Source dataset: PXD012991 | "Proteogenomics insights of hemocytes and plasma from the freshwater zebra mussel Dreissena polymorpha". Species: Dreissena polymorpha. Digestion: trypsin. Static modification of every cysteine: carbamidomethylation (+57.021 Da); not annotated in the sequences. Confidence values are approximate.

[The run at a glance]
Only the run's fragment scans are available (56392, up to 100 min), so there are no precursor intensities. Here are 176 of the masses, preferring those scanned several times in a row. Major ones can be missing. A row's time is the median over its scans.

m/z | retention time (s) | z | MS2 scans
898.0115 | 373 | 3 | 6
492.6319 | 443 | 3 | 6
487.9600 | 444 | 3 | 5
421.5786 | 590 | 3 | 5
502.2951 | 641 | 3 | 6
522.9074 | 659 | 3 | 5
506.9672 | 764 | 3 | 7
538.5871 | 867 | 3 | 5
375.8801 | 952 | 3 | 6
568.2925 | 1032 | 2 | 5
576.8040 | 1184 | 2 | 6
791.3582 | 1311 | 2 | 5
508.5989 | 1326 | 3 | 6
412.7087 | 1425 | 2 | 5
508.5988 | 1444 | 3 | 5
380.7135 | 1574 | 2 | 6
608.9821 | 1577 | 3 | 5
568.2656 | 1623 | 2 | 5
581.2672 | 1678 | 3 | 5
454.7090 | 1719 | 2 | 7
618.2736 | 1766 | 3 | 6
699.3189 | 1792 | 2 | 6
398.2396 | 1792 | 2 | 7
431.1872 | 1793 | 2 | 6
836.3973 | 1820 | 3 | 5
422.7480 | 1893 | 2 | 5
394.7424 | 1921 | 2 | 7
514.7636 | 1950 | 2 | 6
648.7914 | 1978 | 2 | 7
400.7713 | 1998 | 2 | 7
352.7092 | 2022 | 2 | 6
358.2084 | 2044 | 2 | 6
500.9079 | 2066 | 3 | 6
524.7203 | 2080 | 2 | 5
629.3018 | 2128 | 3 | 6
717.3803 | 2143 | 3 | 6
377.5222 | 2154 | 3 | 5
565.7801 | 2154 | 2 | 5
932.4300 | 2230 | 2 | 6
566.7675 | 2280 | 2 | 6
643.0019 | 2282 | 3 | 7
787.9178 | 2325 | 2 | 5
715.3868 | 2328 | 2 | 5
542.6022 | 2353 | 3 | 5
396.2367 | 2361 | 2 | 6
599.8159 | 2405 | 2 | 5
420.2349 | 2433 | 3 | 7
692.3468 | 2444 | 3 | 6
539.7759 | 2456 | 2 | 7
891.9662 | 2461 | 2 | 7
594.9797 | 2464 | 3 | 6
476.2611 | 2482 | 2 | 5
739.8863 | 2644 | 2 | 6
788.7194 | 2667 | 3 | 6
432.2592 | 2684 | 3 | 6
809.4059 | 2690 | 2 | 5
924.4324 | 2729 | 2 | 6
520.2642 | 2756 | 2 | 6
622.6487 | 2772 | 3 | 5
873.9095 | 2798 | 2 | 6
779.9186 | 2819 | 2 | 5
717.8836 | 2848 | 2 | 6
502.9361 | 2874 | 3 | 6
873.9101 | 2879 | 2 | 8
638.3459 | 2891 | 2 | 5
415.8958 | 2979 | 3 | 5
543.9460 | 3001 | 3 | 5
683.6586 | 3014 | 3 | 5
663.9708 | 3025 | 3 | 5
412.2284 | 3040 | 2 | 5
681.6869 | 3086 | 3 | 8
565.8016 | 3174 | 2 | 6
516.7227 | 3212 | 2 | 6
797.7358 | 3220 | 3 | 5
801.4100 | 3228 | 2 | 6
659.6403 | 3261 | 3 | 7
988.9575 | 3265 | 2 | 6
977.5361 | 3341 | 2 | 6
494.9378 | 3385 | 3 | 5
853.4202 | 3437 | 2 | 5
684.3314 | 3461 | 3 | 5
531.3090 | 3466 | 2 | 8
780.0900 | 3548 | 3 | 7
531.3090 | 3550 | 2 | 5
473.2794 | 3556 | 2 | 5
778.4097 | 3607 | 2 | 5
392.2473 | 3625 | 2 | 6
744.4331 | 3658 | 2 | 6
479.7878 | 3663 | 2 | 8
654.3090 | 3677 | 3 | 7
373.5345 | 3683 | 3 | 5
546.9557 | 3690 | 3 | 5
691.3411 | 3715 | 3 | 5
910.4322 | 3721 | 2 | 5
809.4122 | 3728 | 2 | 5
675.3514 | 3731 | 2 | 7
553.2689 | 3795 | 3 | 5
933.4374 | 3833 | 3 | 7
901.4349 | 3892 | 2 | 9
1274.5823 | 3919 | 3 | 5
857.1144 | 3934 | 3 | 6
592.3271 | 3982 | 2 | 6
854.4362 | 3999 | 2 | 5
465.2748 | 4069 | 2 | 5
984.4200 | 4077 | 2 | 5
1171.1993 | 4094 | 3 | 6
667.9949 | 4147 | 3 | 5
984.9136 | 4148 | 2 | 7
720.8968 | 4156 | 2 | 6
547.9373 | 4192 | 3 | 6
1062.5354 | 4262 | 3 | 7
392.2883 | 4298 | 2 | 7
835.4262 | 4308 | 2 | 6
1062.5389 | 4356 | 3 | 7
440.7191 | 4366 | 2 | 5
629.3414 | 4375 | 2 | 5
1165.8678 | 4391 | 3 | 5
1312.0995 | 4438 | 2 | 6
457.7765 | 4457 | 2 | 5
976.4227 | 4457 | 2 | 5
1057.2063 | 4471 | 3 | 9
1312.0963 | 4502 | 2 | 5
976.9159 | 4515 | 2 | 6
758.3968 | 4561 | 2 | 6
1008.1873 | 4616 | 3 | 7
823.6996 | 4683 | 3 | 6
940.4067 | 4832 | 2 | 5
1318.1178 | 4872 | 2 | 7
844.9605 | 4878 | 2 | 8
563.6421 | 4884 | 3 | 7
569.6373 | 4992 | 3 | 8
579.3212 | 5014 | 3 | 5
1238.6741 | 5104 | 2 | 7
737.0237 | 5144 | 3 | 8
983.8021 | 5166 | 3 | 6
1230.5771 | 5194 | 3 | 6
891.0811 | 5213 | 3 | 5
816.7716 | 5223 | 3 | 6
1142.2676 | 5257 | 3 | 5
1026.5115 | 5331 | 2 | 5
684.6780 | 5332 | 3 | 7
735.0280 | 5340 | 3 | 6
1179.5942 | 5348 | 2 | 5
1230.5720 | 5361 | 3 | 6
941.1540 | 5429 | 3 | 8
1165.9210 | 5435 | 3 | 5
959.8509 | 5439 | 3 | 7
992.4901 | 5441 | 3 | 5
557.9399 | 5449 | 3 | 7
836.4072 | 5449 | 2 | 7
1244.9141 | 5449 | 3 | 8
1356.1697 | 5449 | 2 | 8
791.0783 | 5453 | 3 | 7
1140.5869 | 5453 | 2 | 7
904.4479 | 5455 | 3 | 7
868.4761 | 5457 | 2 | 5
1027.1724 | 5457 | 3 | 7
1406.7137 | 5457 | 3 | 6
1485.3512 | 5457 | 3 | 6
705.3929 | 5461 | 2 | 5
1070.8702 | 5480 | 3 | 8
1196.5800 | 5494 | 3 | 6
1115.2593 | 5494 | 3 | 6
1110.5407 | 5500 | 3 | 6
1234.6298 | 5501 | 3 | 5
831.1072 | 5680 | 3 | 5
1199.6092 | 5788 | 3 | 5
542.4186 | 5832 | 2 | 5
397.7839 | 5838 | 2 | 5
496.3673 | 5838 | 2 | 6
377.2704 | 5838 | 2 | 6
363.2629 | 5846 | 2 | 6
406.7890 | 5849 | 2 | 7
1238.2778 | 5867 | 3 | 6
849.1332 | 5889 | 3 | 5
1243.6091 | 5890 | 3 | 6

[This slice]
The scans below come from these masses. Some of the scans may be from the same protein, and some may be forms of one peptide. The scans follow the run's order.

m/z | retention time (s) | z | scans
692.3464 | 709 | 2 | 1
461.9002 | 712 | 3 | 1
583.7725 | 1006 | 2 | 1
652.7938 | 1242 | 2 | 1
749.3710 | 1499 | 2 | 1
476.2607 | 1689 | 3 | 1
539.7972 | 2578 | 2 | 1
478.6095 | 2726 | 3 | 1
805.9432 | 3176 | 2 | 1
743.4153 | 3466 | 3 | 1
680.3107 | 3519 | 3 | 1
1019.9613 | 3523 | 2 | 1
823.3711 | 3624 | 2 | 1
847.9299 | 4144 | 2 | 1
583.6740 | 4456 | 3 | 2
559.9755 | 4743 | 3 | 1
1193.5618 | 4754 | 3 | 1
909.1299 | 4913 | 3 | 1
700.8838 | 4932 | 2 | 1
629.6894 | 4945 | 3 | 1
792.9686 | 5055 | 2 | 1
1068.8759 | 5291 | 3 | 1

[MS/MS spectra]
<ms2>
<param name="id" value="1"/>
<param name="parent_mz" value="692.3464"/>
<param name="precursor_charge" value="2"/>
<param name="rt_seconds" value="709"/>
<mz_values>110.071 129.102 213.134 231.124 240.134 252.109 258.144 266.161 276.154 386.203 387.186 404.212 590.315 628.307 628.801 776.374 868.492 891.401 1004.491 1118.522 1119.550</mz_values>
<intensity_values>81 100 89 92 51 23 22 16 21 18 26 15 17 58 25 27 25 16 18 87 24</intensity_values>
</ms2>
Ion assignments:
m/z 276.154: y2+ +EK
m/z 404.212: y3+ +Q
m/z 590.315: y5+ +SV
m/z 776.374: y7+ +GE
m/z 891.401: y8+ +D
m/z 1004.491: y9+ +L
m/z 1118.522: y10+ +N
m/z 628.307: y11++ +H
m/z 266.161: b2+ +KH
m/z 129.102: y1-H2O+
m/z 258.144: y2-H2O+
m/z 386.203: y3-H2O+
m/z 387.186: y3-NH3+
m/z 252.109: int(HN)
m/z 110.071: imm(H)
Rank 1: KHNLDGESVQEK (prob. 99%)
From: glutathione transferase (DPMN_000426, A0A9D4MI44)

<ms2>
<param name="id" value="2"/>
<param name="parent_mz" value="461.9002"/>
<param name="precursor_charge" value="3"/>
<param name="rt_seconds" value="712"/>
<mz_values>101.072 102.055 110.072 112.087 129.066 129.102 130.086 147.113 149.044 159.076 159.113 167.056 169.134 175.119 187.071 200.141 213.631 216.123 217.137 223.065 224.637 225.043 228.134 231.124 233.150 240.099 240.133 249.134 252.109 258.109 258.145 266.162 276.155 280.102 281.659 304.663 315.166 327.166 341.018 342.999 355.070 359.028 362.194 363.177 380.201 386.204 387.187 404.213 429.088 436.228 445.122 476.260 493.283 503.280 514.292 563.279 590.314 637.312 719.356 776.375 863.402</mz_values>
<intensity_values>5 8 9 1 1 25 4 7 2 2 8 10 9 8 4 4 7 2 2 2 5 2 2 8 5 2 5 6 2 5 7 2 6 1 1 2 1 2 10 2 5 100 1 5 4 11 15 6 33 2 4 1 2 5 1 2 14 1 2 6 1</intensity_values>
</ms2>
The same neutral mass as scan 1, in a different charge state and at about the same time. The peaks in common include that scan's b2+, y2+, y3+, y5+ and y7+.
Ion assignments:
m/z 147.113: y1+ +K
m/z 276.155: y2+ +E
m/z 404.213: y3+ +Q
m/z 503.280: y4+ +V
m/z 590.314: y5+ +S
m/z 719.356: y6+ +E
m/z 776.375: y7+ +G
m/z 266.162: b2+ +KH
m/z 380.201: b3+ +N
m/z 493.283: b4+ +L
m/z 304.663: b5++ +D
m/z 129.102: y1-H2O+
m/z 130.086: y1-NH3+
m/z 258.145: y2-H2O+
m/z 386.204: y3-H2O+
m/z 387.187: y3-NH3+
m/z 249.134: b2-NH3+
m/z 362.194: b3-H2O+
m/z 363.177: b3-NH3+
m/z 476.260: b4-NH3+
m/z 863.402: b8-H2O+
m/z 315.166: int(SVQ)
m/z 101.072: imm(Q)
m/z 102.055: imm(E)
m/z 110.072: imm(H)
Rank 1: KHNLDGESVQEK (prob. 99%)
From: glutathione transferase (DPMN_000426, A0A9D4MI44)

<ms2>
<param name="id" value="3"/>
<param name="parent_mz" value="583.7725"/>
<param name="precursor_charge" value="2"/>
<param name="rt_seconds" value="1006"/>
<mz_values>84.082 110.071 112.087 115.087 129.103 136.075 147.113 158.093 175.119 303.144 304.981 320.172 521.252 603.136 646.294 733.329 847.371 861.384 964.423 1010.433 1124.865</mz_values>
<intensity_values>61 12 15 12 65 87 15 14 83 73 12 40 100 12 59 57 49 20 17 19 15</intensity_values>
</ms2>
Ion assignments:
m/z 175.119: y1+ +R
m/z 521.252: y5+
m/z 847.371: y8+ +NPD
m/z 320.172: b2+ +YR
m/z 646.294: b5+ +NPD
m/z 733.329: b6+ +S
m/z 861.384: b8+ +GA
m/z 158.093: y1-NH3+
m/z 303.144: b2-NH3+
m/z 112.087: imm(R-NH3)
m/z 136.075: imm(Y)
Rank 1: YRNPDSGAMR (prob. 99%)
From: TAR DNA-binding protein 43 (DPMN_124095, A0A9D4JTI7)

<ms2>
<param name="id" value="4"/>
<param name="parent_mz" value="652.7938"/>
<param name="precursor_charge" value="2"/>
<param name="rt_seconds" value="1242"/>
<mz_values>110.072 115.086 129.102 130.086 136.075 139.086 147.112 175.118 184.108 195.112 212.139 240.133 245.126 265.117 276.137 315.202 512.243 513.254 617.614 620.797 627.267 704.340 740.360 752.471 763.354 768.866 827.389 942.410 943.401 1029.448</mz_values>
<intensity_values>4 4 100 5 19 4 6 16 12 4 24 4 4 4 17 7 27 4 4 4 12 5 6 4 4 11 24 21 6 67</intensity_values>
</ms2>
Ion assignments:
m/z 175.118: y1+ +R
m/z 512.243: y4+ +SYS
m/z 627.267: y5+ +D
m/z 740.360: y6+ +L
m/z 827.389: y7+ +S
m/z 942.410: y8+ +D
m/z 1029.448: y9+ +S
m/z 276.137: b2+ +M[+15.9949]K
m/z 245.126: y2-NH3+
m/z 212.139: b2-CH4SO+
m/z 136.075: imm(Y)
Rank 1: M[+15.9949]KSDSLDSYSR (prob. 99%)
From: glutathione transferase (DPMN_000426, A0A9D4MI44)

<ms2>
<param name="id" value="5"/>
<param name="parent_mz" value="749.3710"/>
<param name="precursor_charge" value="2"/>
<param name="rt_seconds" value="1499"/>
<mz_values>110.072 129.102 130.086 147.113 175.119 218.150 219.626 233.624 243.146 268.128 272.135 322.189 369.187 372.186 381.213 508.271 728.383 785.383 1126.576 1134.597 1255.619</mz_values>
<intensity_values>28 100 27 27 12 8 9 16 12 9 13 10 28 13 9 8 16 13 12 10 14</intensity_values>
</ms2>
Ion assignments: nothing assigned
Rank 1: no reliable match

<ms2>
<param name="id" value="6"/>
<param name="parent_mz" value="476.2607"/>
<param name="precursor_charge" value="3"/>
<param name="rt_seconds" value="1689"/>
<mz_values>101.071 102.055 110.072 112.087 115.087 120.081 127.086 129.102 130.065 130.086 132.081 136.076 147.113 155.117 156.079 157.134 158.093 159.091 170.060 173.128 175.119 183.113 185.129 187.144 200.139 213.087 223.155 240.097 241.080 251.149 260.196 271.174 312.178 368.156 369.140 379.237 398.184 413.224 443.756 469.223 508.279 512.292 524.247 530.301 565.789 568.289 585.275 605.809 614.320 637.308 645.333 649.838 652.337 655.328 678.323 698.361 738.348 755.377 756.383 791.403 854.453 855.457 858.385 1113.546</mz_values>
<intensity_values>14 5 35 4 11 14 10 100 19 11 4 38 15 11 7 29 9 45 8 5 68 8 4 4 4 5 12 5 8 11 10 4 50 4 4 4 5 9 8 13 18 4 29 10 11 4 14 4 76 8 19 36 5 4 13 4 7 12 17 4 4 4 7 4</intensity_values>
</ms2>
Ion assignments:
m/z 175.119: y1+ +R
m/z 379.237: y6++
m/z 443.756: y7++ +E
m/z 508.279: y8++ +E
m/z 565.789: y9++ +D
m/z 614.320: y10++ +P
m/z 649.838: y11++ +A
m/z 200.139: b2+ +KA
m/z 158.093: y1-NH3+
m/z 271.174: y2-NH3+
m/z 1113.546: y9-NH3+
m/z 605.809: y10-NH3++
m/z 183.113: b2-NH3+
m/z 469.223: b8-H2O++
m/z 102.055: imm(E)
m/z 112.087: imm(R-NH3)
Rank 1: KAPDEERELALR (prob. 99%)
From: non-specific serine/threonine protein kinase (DPMN_129770, A0A9D4K0U8)

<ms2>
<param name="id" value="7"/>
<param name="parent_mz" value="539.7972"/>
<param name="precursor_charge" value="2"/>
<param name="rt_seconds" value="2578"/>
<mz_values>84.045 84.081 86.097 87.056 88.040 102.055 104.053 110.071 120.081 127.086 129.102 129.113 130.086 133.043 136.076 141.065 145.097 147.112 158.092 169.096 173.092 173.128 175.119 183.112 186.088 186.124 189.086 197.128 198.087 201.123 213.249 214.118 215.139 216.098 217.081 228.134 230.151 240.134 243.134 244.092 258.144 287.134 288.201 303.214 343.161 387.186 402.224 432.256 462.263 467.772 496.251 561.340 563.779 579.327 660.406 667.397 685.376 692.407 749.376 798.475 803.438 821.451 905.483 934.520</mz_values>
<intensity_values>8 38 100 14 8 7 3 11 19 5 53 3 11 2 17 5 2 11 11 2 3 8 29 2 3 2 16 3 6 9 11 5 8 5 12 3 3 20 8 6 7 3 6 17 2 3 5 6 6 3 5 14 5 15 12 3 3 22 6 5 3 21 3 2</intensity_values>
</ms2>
Ion assignments:
m/z 175.119: y1+ +R
m/z 303.214: y2+ +K
m/z 432.256: y3+ +E
m/z 579.327: y4+ +F
m/z 692.407: y5+ +L
m/z 821.451: y6+ +E
m/z 467.772: y7++ +L
m/z 258.144: b3+ +GSL
m/z 387.186: b4+ +E
m/z 158.092: y1-NH3+
m/z 803.438: y6-H2O+
m/z 402.224: y6-H2O++
m/z 240.134: b3-H2O+
m/z 230.151: a3+
m/z 173.128: int(SL-CO)
m/z 183.112: int(SL-H2O)
m/z 201.123: int(SL)
m/z 215.139: int(LE-CO)
m/z 243.134: int(LE)
m/z 84.045: imm(E-H2O)
m/z 84.081: imm(K-NH3)
m/z 86.097: imm(L/I)
m/z 102.055: imm(E)
m/z 120.081: imm(F)
m/z 129.113: imm(R)
Rank 1: GSLELFEKR (prob. 99%)
From: glutathione transferase (DPMN_000426, A0A9D4MI44)

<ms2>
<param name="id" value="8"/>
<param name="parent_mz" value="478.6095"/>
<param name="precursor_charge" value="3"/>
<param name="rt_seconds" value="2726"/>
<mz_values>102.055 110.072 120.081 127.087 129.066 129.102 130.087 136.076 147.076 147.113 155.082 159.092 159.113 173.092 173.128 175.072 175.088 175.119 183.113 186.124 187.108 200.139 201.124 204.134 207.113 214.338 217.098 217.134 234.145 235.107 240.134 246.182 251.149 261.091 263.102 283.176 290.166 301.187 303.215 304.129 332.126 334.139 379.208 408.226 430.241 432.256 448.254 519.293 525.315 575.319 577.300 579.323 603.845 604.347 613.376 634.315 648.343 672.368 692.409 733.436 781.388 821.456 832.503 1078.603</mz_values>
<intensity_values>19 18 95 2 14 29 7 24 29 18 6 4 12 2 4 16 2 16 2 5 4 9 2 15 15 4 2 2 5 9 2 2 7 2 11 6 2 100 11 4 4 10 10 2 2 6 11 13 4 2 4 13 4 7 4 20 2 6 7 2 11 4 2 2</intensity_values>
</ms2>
Compared with scan 7, this peptide measures about 355.23 Da heavier. The peaks in common include scan 7's y1+, y2+, y3+, y4+, y5+ and y6+.
Ion assignments:
m/z 175.119: y1+ +R
m/z 303.215: y2+ +K
m/z 432.256: y3+ +E
m/z 579.323: y4+ +F
m/z 290.166: y4++
m/z 692.409: y5+ +L
m/z 821.456: y6+ +E
m/z 603.845: y10++
m/z 200.139: a2+
m/z 102.055: imm(E)
m/z 120.081: imm(F)
Rank 1: NLKGSLELFEKR (prob. 99%)
From: glutathione transferase (DPMN_000426, A0A9D4MI44)
Probably mixed in: SSFDAFPGK (2+), giving y1+ 147.113, b2+ 175.072, y2+ 204.134, y3+ 301.187, y4+ 448.254, y5+ 519.293, y6+ 634.315, y7+ 781.388

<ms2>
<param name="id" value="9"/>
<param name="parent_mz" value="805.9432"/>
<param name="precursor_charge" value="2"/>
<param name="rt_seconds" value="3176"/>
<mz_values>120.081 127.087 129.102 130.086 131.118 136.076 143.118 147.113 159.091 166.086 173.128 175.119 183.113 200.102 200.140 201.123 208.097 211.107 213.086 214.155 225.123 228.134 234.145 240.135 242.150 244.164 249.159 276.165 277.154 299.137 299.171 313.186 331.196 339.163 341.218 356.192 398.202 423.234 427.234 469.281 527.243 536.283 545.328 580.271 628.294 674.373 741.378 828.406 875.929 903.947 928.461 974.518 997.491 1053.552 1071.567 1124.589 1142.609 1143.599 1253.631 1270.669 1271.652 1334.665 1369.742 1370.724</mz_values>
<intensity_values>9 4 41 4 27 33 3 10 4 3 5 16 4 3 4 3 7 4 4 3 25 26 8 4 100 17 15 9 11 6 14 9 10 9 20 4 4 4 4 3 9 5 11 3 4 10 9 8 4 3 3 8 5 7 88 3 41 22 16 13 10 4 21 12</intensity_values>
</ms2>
Ion assignments:
m/z 147.113: y1+ +K
m/z 244.164: y2+ +P
m/z 331.196: y3+ +S
m/z 545.328: y5+ +TL
m/z 674.373: y6+ +E
m/z 974.518: y9+ +SNV
m/z 1071.567: y10+ +P
m/z 536.283: y10++
m/z 1142.609: y11+ +A
m/z 1270.669: y12+ +Q
m/z 1369.742: y13+ +V
m/z 242.150: b2+ +LQ
m/z 341.218: b3+ +V
m/z 469.281: b4+ +Q
m/z 129.102: y1-H2O+
m/z 130.086: y1-NH3+
m/z 313.186: y3-H2O+
m/z 1053.552: y10-H2O+
m/z 1124.589: y11-H2O+
m/z 1253.631: y12-NH3+
m/z 225.123: b2-NH3+
m/z 214.155: a2+
m/z 173.128: int(LS-CO)
m/z 183.113: int(LS-H2O)
m/z 200.102: int(QA)
m/z 200.140: int(QV-CO)
m/z 201.123: int(LS)
m/z 228.134: int(QV)
m/z 299.137: int(PSN)
m/z 299.171: int(VQA)
m/z 356.192: int(QVQ)
m/z 398.202: int(PSNV)
m/z 527.243: int(PSNVE)
m/z 628.294: int(PSNVET)
Rank 1: LQVQAPSNVETLSPK (prob. 99%)
From: Uncharacterized protein (DPMN_102110, A0A9D4LJX8)

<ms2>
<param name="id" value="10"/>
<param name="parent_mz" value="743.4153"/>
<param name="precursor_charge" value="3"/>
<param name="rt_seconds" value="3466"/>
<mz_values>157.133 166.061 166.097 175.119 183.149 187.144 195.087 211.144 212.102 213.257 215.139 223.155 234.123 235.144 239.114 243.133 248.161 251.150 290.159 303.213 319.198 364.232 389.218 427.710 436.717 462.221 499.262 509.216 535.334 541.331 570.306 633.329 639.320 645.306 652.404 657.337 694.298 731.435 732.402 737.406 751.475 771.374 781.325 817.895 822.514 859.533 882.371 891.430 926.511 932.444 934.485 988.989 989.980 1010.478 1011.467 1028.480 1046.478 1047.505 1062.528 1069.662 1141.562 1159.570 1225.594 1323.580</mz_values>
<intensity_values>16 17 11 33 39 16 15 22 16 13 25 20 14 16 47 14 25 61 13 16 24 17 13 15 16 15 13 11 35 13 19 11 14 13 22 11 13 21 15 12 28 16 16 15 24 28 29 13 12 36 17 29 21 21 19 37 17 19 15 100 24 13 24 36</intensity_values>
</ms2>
Ion assignments:
m/z 248.161: y2+ +TK
m/z 319.198: y3+ +A
m/z 731.435: y7+
m/z 859.533: y8+ +K
m/z 1069.662: y10+ +PI
m/z 535.334: y10++
m/z 239.114: b2+ +HT
m/z 499.262: b4+ +IF
m/z 570.306: b5+ +A
m/z 657.337: b6+ +S
m/z 771.374: b7+ +N
m/z 436.717: b8++ +T
m/z 1046.478: b10+ +SS
m/z 1159.570: b11+ +I
m/z 639.320: b6-H2O+
m/z 427.710: b8-H2O++
m/z 1028.480: b10-H2O+
m/z 1141.562: b11-H2O+
m/z 737.406: precursor-H2O+++
m/z 652.404: int(PIKEIA)
Rank 1: HTIFASNTSSIPIKEIAVATK (prob. 99%)
From: Hydroxyacyl-coenzyme A dehydrogenase, mitochondrial (DPMN_035721, A0A9D4RN86)

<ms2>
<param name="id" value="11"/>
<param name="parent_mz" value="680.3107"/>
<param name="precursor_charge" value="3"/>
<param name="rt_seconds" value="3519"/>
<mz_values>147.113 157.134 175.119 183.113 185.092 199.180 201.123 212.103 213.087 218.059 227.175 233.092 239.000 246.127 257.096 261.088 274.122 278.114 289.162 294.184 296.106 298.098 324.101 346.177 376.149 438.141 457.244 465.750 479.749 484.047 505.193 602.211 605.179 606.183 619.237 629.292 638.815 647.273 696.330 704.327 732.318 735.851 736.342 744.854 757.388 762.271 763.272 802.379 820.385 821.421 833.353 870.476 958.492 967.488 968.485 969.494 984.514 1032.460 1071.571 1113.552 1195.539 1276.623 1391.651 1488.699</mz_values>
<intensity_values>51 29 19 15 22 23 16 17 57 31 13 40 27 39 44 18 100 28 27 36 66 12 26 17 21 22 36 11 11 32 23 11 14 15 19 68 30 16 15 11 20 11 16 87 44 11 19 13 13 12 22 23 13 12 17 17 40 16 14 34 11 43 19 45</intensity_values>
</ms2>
Ion assignments:
m/z 147.113: y1+ +K
m/z 294.184: y2+ +F
m/z 457.244: y3+ +Y
m/z 629.292: y5+ +GD
m/z 757.388: y6+ +K
m/z 870.476: y7+ +L
m/z 984.514: y8+ +N
m/z 1113.552: y9+ +E
m/z 1276.623: y10+ +Y
m/z 638.815: y10++
m/z 1391.651: y11+ +D
m/z 696.330: y11++
m/z 1488.699: y12+ +P
m/z 744.854: y12++
m/z 274.122: b2+ +LC
m/z 967.488: y8-NH3+
m/z 735.851: y12-H2O++
m/z 736.342: y12-NH3++
m/z 246.127: a2+
m/z 185.092: int(PD-CO)
m/z 212.103: int(NP)
m/z 213.087: int(PD)
m/z 278.114: int(YN)
m/z 296.106: int(CY-CO)
m/z 324.101: int(CY)
m/z 376.149: int(PDY)
m/z 438.141: int(CYN)
m/z 505.193: int(PDYE)
m/z 619.237: int(PDYEN)
m/z 732.318: int(PDYENL)
Rank 1: LCYNPDYENLKGDYFK (prob. 99%)
From: glutathione transferase (DPMN_000426, A0A9D4MI44)

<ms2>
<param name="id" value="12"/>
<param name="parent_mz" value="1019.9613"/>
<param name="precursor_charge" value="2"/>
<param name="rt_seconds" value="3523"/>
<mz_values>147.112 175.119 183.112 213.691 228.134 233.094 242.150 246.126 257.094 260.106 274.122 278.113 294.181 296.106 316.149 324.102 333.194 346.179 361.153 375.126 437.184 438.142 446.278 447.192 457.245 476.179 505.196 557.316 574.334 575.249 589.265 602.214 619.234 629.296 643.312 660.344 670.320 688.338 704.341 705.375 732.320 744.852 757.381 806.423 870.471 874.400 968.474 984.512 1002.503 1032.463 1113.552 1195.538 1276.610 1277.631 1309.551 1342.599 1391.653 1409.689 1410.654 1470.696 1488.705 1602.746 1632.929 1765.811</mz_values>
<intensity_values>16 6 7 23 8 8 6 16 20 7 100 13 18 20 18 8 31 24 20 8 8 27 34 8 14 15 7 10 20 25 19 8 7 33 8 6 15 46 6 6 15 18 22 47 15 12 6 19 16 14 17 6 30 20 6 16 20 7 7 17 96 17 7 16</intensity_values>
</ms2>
The same neutral mass as scan 11, at another charge and at about the same time. The peaks in common include scan 11's y6+, y7+, y8+, y9+, y10+, y11+, y12+ and y12++.
Ion assignments:
m/z 147.112: y1+ +K
m/z 294.181: y2+ +F
m/z 457.245: y3+ +Y
m/z 629.296: y5+ +GD
m/z 757.381: y6+ +K
m/z 870.471: y7+ +L
m/z 984.512: y8+ +N
m/z 1113.552: y9+ +E
m/z 1276.610: y10+ +Y
m/z 1391.653: y11+ +D
m/z 1488.705: y12+ +P
m/z 744.852: y12++
m/z 1602.746: y13+ +N
m/z 1765.811: y14+ +Y
m/z 274.122: b2+ +LC
m/z 437.184: b3+ +Y
m/z 1410.654: b11+
m/z 1470.696: y12-H2O+
m/z 874.400: y14-H2O++
m/z 246.126: a2+
m/z 228.134: int(NL)
m/z 278.113: int(YN)
m/z 296.106: int(CY-CO)
m/z 324.102: int(CY)
m/z 438.142: int(CYN)
m/z 619.234: int(PDYEN)
m/z 732.320: int(PDYENL)
Rank 1: LCYNPDYENLKGDYFK (prob. 99%)
From: glutathione transferase (DPMN_000426, A0A9D4MI44)

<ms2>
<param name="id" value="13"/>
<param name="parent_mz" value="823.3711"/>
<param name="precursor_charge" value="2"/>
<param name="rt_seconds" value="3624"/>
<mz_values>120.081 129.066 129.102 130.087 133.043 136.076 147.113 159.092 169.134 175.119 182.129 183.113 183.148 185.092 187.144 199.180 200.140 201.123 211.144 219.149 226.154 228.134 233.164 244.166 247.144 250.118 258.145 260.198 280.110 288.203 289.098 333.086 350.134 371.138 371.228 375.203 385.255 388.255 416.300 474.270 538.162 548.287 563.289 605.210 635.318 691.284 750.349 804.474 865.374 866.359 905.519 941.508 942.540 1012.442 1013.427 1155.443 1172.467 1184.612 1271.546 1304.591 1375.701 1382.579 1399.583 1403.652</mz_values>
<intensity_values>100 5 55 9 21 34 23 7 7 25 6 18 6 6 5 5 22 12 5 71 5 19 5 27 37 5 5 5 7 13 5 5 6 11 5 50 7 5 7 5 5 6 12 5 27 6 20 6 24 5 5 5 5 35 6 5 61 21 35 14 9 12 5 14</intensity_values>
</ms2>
Ion assignments:
m/z 147.113: y1+ +K
m/z 260.198: y2+ +I
m/z 388.255: y3+ +Q
m/z 548.287: y4+ +C
m/z 635.318: y5+ +S
m/z 750.349: y6+ +D
m/z 865.374: y7+ +D
m/z 1012.442: y8+ +F
m/z 1172.467: y9+ +C
m/z 1271.546: y10+ +V
m/z 1399.583: y11+ +Q
m/z 247.144: b2+ +FV
m/z 375.203: b3+ +Q
m/z 474.270: b4+ +V
m/z 129.102: y1-H2O+
m/z 130.087: y1-NH3+
m/z 371.228: y3-NH3+
m/z 1155.443: y9-NH3+
m/z 1382.579: y11-NH3+
m/z 219.149: a2+
m/z 200.140: int(VQ-CO)
m/z 228.134: int(VQ)
m/z 289.098: int(CQ)
m/z 538.162: int(CFDD)
m/z 120.081: imm(F)
m/z 133.043: imm(C(cam))
Rank 1: FVQVCFDDSCQIK (prob. 99%)
From: Uncharacterized protein (DPMN_102110, A0A9D4LJX8)

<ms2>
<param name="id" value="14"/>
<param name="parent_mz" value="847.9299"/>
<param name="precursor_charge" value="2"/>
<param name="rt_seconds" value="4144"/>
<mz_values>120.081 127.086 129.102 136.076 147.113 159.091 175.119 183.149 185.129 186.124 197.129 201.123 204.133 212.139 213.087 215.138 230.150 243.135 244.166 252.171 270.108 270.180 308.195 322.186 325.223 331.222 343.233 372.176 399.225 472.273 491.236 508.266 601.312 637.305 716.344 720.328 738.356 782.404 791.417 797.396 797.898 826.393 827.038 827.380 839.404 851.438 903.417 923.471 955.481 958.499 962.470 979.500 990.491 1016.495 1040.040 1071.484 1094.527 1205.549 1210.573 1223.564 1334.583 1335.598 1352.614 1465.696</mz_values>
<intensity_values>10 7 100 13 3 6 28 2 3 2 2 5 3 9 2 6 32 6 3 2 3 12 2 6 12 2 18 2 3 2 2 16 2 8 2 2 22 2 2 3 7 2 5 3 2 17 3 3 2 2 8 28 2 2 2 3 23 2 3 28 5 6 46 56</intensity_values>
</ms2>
Ion assignments:
m/z 175.119: y1+ +R
m/z 322.186: y2+ +F
m/z 508.266: y3+ +W
m/z 637.305: y4+ +E
m/z 738.356: y5+ +T
m/z 851.438: y6+ +L
m/z 979.500: y7+ +Q
m/z 1094.527: y8+ +D
m/z 1223.564: y9+ +E
m/z 1352.614: y10+ +E
m/z 1465.696: y11+ +L
m/z 797.396: y12++ +K
m/z 230.150: b2+ +TK
m/z 343.233: b3+ +L
m/z 472.273: b4+ +E
m/z 601.312: b5+ +E
m/z 716.344: b6+ +D
m/z 491.236: y3-NH3+
m/z 962.470: y7-NH3+
m/z 1205.549: y9-H2O+
m/z 1334.583: y10-H2O+
m/z 1335.598: y10-NH3+
m/z 212.139: b2-H2O+
m/z 325.223: b3-H2O+
m/z 826.393: b7-H2O+
m/z 827.380: b7-NH3+
m/z 839.404: precursor-NH3++
m/z 197.129: int(LT-H2O)
m/z 215.138: int(LT)
m/z 243.135: int(LE)
m/z 372.176: int(LEE)
m/z 120.081: imm(F)
m/z 159.091: imm(W)
Rank 1: TKLEEDQLTEWFR (prob. 90%)
From: non-specific serine/threonine protein kinase (DPMN_129770, A0A9D4K0U8)

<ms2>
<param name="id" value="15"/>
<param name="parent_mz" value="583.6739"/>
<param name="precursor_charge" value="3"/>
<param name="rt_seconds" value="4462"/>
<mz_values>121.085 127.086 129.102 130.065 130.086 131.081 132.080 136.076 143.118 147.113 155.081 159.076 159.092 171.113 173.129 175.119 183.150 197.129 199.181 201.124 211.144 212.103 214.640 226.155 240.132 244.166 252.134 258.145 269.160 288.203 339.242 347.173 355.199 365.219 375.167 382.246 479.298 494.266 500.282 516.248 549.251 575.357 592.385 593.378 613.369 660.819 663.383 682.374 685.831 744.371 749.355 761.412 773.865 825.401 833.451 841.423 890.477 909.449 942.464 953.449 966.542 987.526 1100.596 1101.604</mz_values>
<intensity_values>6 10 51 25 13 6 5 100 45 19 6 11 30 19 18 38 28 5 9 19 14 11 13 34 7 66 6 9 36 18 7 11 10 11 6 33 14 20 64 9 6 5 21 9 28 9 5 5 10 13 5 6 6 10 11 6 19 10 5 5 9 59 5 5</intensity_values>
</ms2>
Ion assignments: nothing assigned
Rank 1: unidentified

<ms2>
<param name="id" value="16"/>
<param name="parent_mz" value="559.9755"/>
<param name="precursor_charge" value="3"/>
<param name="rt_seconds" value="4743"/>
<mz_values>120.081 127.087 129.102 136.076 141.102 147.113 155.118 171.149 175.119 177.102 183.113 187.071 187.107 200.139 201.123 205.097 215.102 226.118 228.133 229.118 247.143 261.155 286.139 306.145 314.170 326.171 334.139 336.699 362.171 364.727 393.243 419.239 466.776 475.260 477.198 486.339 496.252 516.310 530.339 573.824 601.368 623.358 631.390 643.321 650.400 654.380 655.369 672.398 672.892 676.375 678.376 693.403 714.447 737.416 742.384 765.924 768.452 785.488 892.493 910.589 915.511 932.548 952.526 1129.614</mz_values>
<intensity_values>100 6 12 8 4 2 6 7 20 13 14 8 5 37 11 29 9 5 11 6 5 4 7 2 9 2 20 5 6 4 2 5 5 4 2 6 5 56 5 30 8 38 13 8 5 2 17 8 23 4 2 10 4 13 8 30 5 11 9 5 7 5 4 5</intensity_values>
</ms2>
Ion assignments:
m/z 175.119: y1+ +R
m/z 419.239: y3+ +PF
m/z 672.398: y5+ +PR
m/z 336.699: y5++
m/z 393.243: y6++ +I
m/z 932.548: y7+ +F
m/z 466.776: y7++
m/z 516.310: y8++ +V
m/z 573.824: y9++ +D
m/z 623.358: y10++ +V
m/z 672.892: y11++ +V
m/z 737.416: y12++ +E
m/z 765.924: y13++ +G
m/z 205.097: b2+ +FG
m/z 334.139: b3+ +E
m/z 655.369: y5-NH3+
m/z 768.452: y6-NH3+
m/z 915.511: y7-NH3+
m/z 1129.614: y9-NH3+
m/z 177.102: a2+
m/z 306.145: a3+
m/z 187.071: int(GE)
m/z 187.107: int(VD-CO)
m/z 201.123: int(EV-CO)
m/z 215.102: int(VD)
m/z 229.118: int(EV)
m/z 247.143: int(VF)
m/z 286.139: int(GEV)
m/z 314.170: int(VVD)
m/z 362.171: int(DVF)
m/z 120.081: imm(F)
Rank 1: FGEVVDVFIPRPFR (prob. 99%)
From: TAR DNA-binding protein 43 (DPMN_124095, A0A9D4JTI7)

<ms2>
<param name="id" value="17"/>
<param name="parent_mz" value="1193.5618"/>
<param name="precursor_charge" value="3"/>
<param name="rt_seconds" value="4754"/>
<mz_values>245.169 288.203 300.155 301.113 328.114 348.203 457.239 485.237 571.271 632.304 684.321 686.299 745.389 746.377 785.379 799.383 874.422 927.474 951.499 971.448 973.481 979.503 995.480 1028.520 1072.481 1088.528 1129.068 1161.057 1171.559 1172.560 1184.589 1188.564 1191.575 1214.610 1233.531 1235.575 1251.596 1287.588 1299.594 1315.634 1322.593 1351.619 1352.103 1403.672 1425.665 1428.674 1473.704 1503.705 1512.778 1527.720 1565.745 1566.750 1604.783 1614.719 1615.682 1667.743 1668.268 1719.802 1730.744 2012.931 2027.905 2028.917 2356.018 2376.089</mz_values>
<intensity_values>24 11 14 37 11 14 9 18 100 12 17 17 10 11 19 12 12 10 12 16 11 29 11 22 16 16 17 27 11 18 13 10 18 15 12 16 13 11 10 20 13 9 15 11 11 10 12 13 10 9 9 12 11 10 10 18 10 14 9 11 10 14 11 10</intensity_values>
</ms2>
Ion assignments: nothing assigned
Rank 1: no confident match

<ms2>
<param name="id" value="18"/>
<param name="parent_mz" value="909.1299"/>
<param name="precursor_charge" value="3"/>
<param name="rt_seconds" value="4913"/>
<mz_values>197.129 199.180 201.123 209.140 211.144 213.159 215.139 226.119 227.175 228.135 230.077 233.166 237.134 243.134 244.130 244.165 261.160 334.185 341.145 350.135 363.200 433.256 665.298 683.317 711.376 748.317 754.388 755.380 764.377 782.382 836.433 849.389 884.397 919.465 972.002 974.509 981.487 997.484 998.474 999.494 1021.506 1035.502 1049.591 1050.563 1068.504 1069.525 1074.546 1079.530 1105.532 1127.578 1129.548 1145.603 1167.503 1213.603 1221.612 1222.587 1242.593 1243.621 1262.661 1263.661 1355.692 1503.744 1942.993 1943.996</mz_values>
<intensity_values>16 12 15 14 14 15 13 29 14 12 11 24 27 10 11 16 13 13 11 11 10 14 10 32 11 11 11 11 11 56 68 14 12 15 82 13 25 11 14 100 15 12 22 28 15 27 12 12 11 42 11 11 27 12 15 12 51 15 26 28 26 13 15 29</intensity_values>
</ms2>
Ion assignments:
m/z 363.200: y3+ +TSR
m/z 836.433: y7+
m/z 999.494: y8+ +Y
m/z 1127.578: y9+ +K
m/z 1242.593: y10+ +D
m/z 1355.692: y11+ +L
m/z 1942.993: y16+
m/z 972.002: y16++
m/z 350.135: b3+ +EGY
m/z 683.317: b6+ +PVH
m/z 782.382: b7+ +V
m/z 1222.587: b11+
m/z 1068.504: b18++
m/z 981.487: y8-H2O+
m/z 665.298: b6-H2O+
m/z 764.377: b7-H2O+
m/z 974.509: b9-H2O+
m/z 754.388: a7+
m/z 197.129: int(PV)
m/z 199.180: int(LL-CO)
m/z 209.140: int(VH-CO)
m/z 211.144: int(PL)
m/z 215.139: int(LT)
m/z 227.175: int(LL)
m/z 233.166: int(FL-CO)
m/z 237.134: int(VH)
m/z 243.134: int(LE)
m/z 244.130: int(DK)
m/z 261.160: int(FL)
m/z 334.185: int(PVH)
m/z 433.256: int(PVHV)
m/z 1943.996: y16+ iso1
Rank 1: EGYPVHVPLETFLDKYSCLLTSR with an M+1 precursor (prob. 99%)
From: Uncharacterized protein (DPMN_102110, A0A9D4LJX8)

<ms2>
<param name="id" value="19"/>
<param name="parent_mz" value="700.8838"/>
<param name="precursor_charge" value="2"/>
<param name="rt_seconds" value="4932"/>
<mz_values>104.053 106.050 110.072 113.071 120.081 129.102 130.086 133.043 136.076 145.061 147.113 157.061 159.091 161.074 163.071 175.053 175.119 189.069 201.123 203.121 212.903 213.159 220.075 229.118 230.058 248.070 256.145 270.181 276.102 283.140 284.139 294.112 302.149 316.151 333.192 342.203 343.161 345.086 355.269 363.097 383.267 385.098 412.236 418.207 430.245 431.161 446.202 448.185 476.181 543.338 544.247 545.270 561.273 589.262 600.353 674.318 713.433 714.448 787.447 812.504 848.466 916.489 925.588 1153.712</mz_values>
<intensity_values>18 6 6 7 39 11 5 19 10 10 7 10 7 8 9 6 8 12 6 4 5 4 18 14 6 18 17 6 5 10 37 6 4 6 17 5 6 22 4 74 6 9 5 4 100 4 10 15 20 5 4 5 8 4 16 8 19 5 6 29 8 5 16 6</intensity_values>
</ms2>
Ion assignments:
m/z 147.113: y1+ +K
m/z 333.192: y2+ +W
m/z 430.245: y3+ +P
m/z 600.353: y5+ +GL
m/z 713.433: y6+ +L
m/z 812.504: y7+ +V
m/z 925.588: y8+ +I
m/z 248.070: b2+ +CS
m/z 363.097: b3+ +D
m/z 476.181: b4+ +L
m/z 589.262: b5+ +I
m/z 129.102: y1-H2O+
m/z 130.086: y1-NH3+
m/z 412.236: y3-H2O+
m/z 230.058: b2-H2O+
m/z 345.086: b3-H2O+
m/z 133.043: a1+
m/z 220.075: a2+
m/z 448.185: a4+
m/z 561.273: a5+
m/z 201.123: int(DL-CO)
m/z 213.159: int(IV)
m/z 229.118: int(DL)
m/z 256.145: int(PW-CO)
m/z 270.181: int(VLG)
m/z 284.139: int(PW)
m/z 316.151: int(SDL)
m/z 342.203: int(DLI)
m/z 383.267: int(IVLG)
m/z 159.091: imm(W)
Rank 1: CSDLIVLGLPWK (prob. 99%)
From: TAR DNA-binding protein 43 (DPMN_124095, A0A9D4JTI7)

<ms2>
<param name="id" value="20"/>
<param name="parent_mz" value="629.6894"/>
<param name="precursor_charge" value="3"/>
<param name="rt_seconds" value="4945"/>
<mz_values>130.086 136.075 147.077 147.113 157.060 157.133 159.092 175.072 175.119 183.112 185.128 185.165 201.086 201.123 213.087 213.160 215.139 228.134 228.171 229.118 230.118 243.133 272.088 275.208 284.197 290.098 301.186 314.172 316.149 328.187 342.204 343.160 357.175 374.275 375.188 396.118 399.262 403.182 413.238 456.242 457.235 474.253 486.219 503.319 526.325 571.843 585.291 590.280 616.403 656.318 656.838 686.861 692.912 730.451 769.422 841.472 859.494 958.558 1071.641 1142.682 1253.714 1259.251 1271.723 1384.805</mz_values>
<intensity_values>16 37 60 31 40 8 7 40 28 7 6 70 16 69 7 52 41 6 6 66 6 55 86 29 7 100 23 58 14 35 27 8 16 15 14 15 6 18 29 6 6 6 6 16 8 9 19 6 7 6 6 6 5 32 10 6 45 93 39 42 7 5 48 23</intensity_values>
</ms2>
Ion assignments:
m/z 147.113: y1+ +K
m/z 275.208: y2+ +K
m/z 374.275: y3+ +V
m/z 503.319: y4+ +E
m/z 616.403: y5+ +L
m/z 730.451: y6+ +N
m/z 859.494: y7+ +E
m/z 958.558: y8+ +V
m/z 1071.641: y9+ +I
m/z 1142.682: y10+ +A
m/z 571.843: y10++
m/z 1271.723: y11+ +E
m/z 1384.805: y12+ +I
m/z 692.912: y12++
m/z 175.072: b2+ +SS
m/z 290.098: b3+ +D
m/z 403.182: b4+ +L
m/z 130.086: y1-NH3+
m/z 841.472: y7-H2O+
m/z 1253.714: y11-H2O+
m/z 157.060: b2-H2O+
m/z 272.088: b3-H2O+
m/z 147.077: a2+
m/z 375.188: a4+
m/z 157.133: int(AI-CO)
m/z 185.128: int(AI)
m/z 185.165: int(LV-CO)
m/z 201.086: int(EA)
m/z 201.123: int(DL-CO)
m/z 213.160: int(LV)
m/z 215.139: int(IE-CO)
m/z 228.134: int(NL)
m/z 228.171: int(VK)
m/z 229.118: int(DL)
m/z 243.133: int(IE)
m/z 284.197: int(AIV)
m/z 314.172: int(IEA)
m/z 316.149: int(SDL)
m/z 328.187: int(DLV)
m/z 342.204: int(VIE)
m/z 343.160: int(VEN)
m/z 357.175: int(ENL)
m/z 413.238: int(VIEA)
m/z 456.242: int(IVEN)
m/z 486.219: int(ENLE)
Rank 1: SSDLVIEAIVENLEVKK with an M+1 precursor (prob. 99%)
From: Hydroxyacyl-coenzyme A dehydrogenase, mitochondrial (DPMN_035721, A0A9D4RN86)

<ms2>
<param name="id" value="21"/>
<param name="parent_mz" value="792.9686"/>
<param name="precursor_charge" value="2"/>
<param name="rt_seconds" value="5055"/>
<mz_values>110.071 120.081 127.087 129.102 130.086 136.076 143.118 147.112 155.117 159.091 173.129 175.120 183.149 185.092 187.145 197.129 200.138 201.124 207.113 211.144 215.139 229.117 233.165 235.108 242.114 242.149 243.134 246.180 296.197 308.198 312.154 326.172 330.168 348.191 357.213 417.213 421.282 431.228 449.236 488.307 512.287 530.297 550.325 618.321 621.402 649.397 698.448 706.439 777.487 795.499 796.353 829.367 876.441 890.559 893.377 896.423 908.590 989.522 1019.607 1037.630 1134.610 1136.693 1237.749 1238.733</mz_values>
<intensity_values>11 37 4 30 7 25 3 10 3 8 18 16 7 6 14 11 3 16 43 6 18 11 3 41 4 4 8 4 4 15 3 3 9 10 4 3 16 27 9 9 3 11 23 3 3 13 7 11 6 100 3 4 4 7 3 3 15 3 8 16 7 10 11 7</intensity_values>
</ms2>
Ion assignments:
m/z 147.112: y1+ +K
m/z 246.180: y2+ +V
m/z 488.307: y4+ +IE
m/z 698.448: y6+ +PI
m/z 795.499: y7+ +P
m/z 908.590: y8+ +L
m/z 1037.630: y9+ +E
m/z 1136.693: y10+ +V
m/z 1237.749: y11+ +T
m/z 235.108: b2+ +SF
m/z 348.191: b3+ +I
m/z 449.236: b4+ +T
m/z 129.102: y1-H2O+
m/z 130.086: y1-NH3+
m/z 357.213: y3-H2O+
m/z 777.487: y7-H2O+
m/z 890.559: y8-H2O+
m/z 1019.607: y9-H2O+
m/z 431.228: b4-H2O+
m/z 530.297: b5-H2O+
m/z 207.113: a2+
m/z 173.129: int(TV-CO)
m/z 183.149: int(LP-CO)
m/z 187.145: int(IT-CO)
m/z 197.129: int(IT-H2O)
m/z 201.124: int(TV)
m/z 211.144: int(LP)
m/z 215.139: int(IT)
m/z 229.117: int(VE)
m/z 243.134: int(EL)
m/z 308.198: int(LPP)
m/z 312.154: int(TVE-H2O)
m/z 330.168: int(TVE)
m/z 421.282: int(LPPI)
m/z 550.325: int(PPIIE)
m/z 120.081: imm(F)
Rank 1: SFITVELPPIIEVK (prob. 99%)
From: Uncharacterized protein (DPMN_016317, A0A9D4N9H6)

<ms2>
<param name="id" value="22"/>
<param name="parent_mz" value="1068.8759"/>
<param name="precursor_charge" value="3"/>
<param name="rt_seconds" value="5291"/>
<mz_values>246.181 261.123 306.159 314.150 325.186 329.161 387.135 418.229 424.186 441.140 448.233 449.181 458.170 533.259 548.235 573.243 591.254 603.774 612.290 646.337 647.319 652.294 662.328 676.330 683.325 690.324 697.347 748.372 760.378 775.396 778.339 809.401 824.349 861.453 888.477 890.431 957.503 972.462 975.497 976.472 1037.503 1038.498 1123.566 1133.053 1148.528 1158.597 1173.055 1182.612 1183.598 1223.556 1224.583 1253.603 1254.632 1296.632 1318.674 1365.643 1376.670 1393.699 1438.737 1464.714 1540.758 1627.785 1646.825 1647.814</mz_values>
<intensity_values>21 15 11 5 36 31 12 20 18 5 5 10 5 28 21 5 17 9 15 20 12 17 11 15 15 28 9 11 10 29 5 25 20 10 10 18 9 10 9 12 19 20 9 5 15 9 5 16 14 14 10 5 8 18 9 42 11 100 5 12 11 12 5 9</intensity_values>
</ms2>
Ion assignments:
m/z 246.181: y2+ +VK
m/z 418.229: y4+ +GD
m/z 533.259: y5+ +D
m/z 646.337: y6+ +I
m/z 809.401: y7+ +Y
m/z 972.462: y8+ +Y
m/z 1182.612: y10+ +LP
m/z 1296.632: y11+ +N
m/z 1393.699: y12+ +P
m/z 697.347: y12++
m/z 1540.758: y13+ +F
m/z 1627.785: y14+ +S
m/z 1438.737: y25++
m/z 329.161: b3+ +AAW
m/z 591.254: b5+ +FD
m/z 690.324: b6+ +V
m/z 1365.643: b12+
m/z 683.325: b12++
m/z 1464.714: b13+ +V
m/z 1376.670: y12-NH3+
m/z 573.243: b5-H2O+
m/z 1646.825: b15-H2O+
m/z 1647.814: b15-NH3+
m/z 662.328: a6+
m/z 261.123: int(PY)
m/z 325.186: int(PNL)
m/z 424.186: int(PYY)
m/z 449.181: int(WFD)
m/z 548.235: int(PSFTD)
m/z 652.294: int(PYYID)
Rank 1: AAWFDVKPSFTDVLSFPNLPYYIDGDVK (prob. 90%)
From: glutathione transferase (DPMN_000426, A0A9D4MI44)

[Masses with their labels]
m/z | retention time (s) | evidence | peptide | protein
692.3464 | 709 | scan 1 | KHNLDGESVQEK | glutathione transferase (A0A9D4MI44)
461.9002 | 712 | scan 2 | KHNLDGESVQEK | glutathione transferase (A0A9D4MI44)
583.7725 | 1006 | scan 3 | YRNPDSGAMR | TAR DNA-binding protein 43 (A0A9D4JTI7)
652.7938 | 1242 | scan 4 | M[+15.9949]KSDSLDSYSR | glutathione transferase (A0A9D4MI44)
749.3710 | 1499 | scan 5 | unassigned | -
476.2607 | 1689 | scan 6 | KAPDEERELALR | non-specific serine/threonine protein kinase (A0A9D4K0U8)
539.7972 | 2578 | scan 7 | GSLELFEKR | glutathione transferase (A0A9D4MI44)
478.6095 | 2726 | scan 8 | NLKGSLELFEKR | glutathione transferase (A0A9D4MI44)
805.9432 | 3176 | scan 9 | LQVQAPSNVETLSPK | Uncharacterized protein (A0A9D4LJX8)
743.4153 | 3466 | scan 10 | HTIFASNTSSIPIKEIAVATK | Hydroxyacyl-coenzyme A dehydrogenase, mitochondrial (A0A9D4RN86)
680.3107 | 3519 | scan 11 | LCYNPDYENLKGDYFK | glutathione transferase (A0A9D4MI44)
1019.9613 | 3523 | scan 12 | LCYNPDYENLKGDYFK | glutathione transferase (A0A9D4MI44)
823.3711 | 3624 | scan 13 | FVQVCFDDSCQIK | Uncharacterized protein (A0A9D4LJX8)
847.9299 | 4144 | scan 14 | TKLEEDQLTEWFR | non-specific serine/threonine protein kinase (A0A9D4K0U8)
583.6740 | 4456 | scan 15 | unassigned | -
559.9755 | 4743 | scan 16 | FGEVVDVFIPRPFR | TAR DNA-binding protein 43 (A0A9D4JTI7)
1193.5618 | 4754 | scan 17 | unassigned | -
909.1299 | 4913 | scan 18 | EGYPVHVPLETFLDKYSCLLTSR with an M+1 precursor | Uncharacterized protein (A0A9D4LJX8)
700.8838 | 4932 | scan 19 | CSDLIVLGLPWK | TAR DNA-binding protein 43 (A0A9D4JTI7)
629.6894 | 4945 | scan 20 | SSDLVIEAIVENLEVKK with an M+1 precursor | Hydroxyacyl-coenzyme A dehydrogenase, mitochondrial (A0A9D4RN86)
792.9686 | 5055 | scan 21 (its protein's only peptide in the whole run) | SFITVELPPIIEVK | Uncharacterized protein (A0A9D4N9H6) (rests on one peptide)
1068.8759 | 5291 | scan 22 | AAWFDVKPSFTDVLSFPNLPYYIDGDVK | glutathione transferase (A0A9D4MI44)

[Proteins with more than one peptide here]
- Scans 1, 2, 4, 7, 8, 11, 12 and 22: 6 peptides of glutathione transferase (DPMN_000426, A0A9D4MI44). These scans cover residues 16-43, 57-68, 88-115 and 144-154 of its 190 residues.
- Scans 3, 16 and 19: 3 peptides of TAR DNA-binding protein 43 (DPMN_124095, A0A9D4JTI7). These scans cover residues 43-52, 108-119 and 219-232 of its 460 residues.
- Scans 6 and 14: 2 peptides of non-specific serine/threonine protein kinase (DPMN_129770, A0A9D4K0U8). These scans cover residues 42-53 and 103-115 of its 428 residues.
- Scans 9, 13 and 18: 3 peptides of Uncharacterized protein (DPMN_102110, A0A9D4LJX8). These scans cover residues 129-141, 593-615 and 1045-1059 of its 1249 residues.
- Scans 10 and 20: 2 peptides of Hydroxyacyl-coenzyme A dehydrogenase, mitochondrial (DPMN_035721, A0A9D4RN86). These scans cover residues 107-123 and 136-156 of its 310 residues.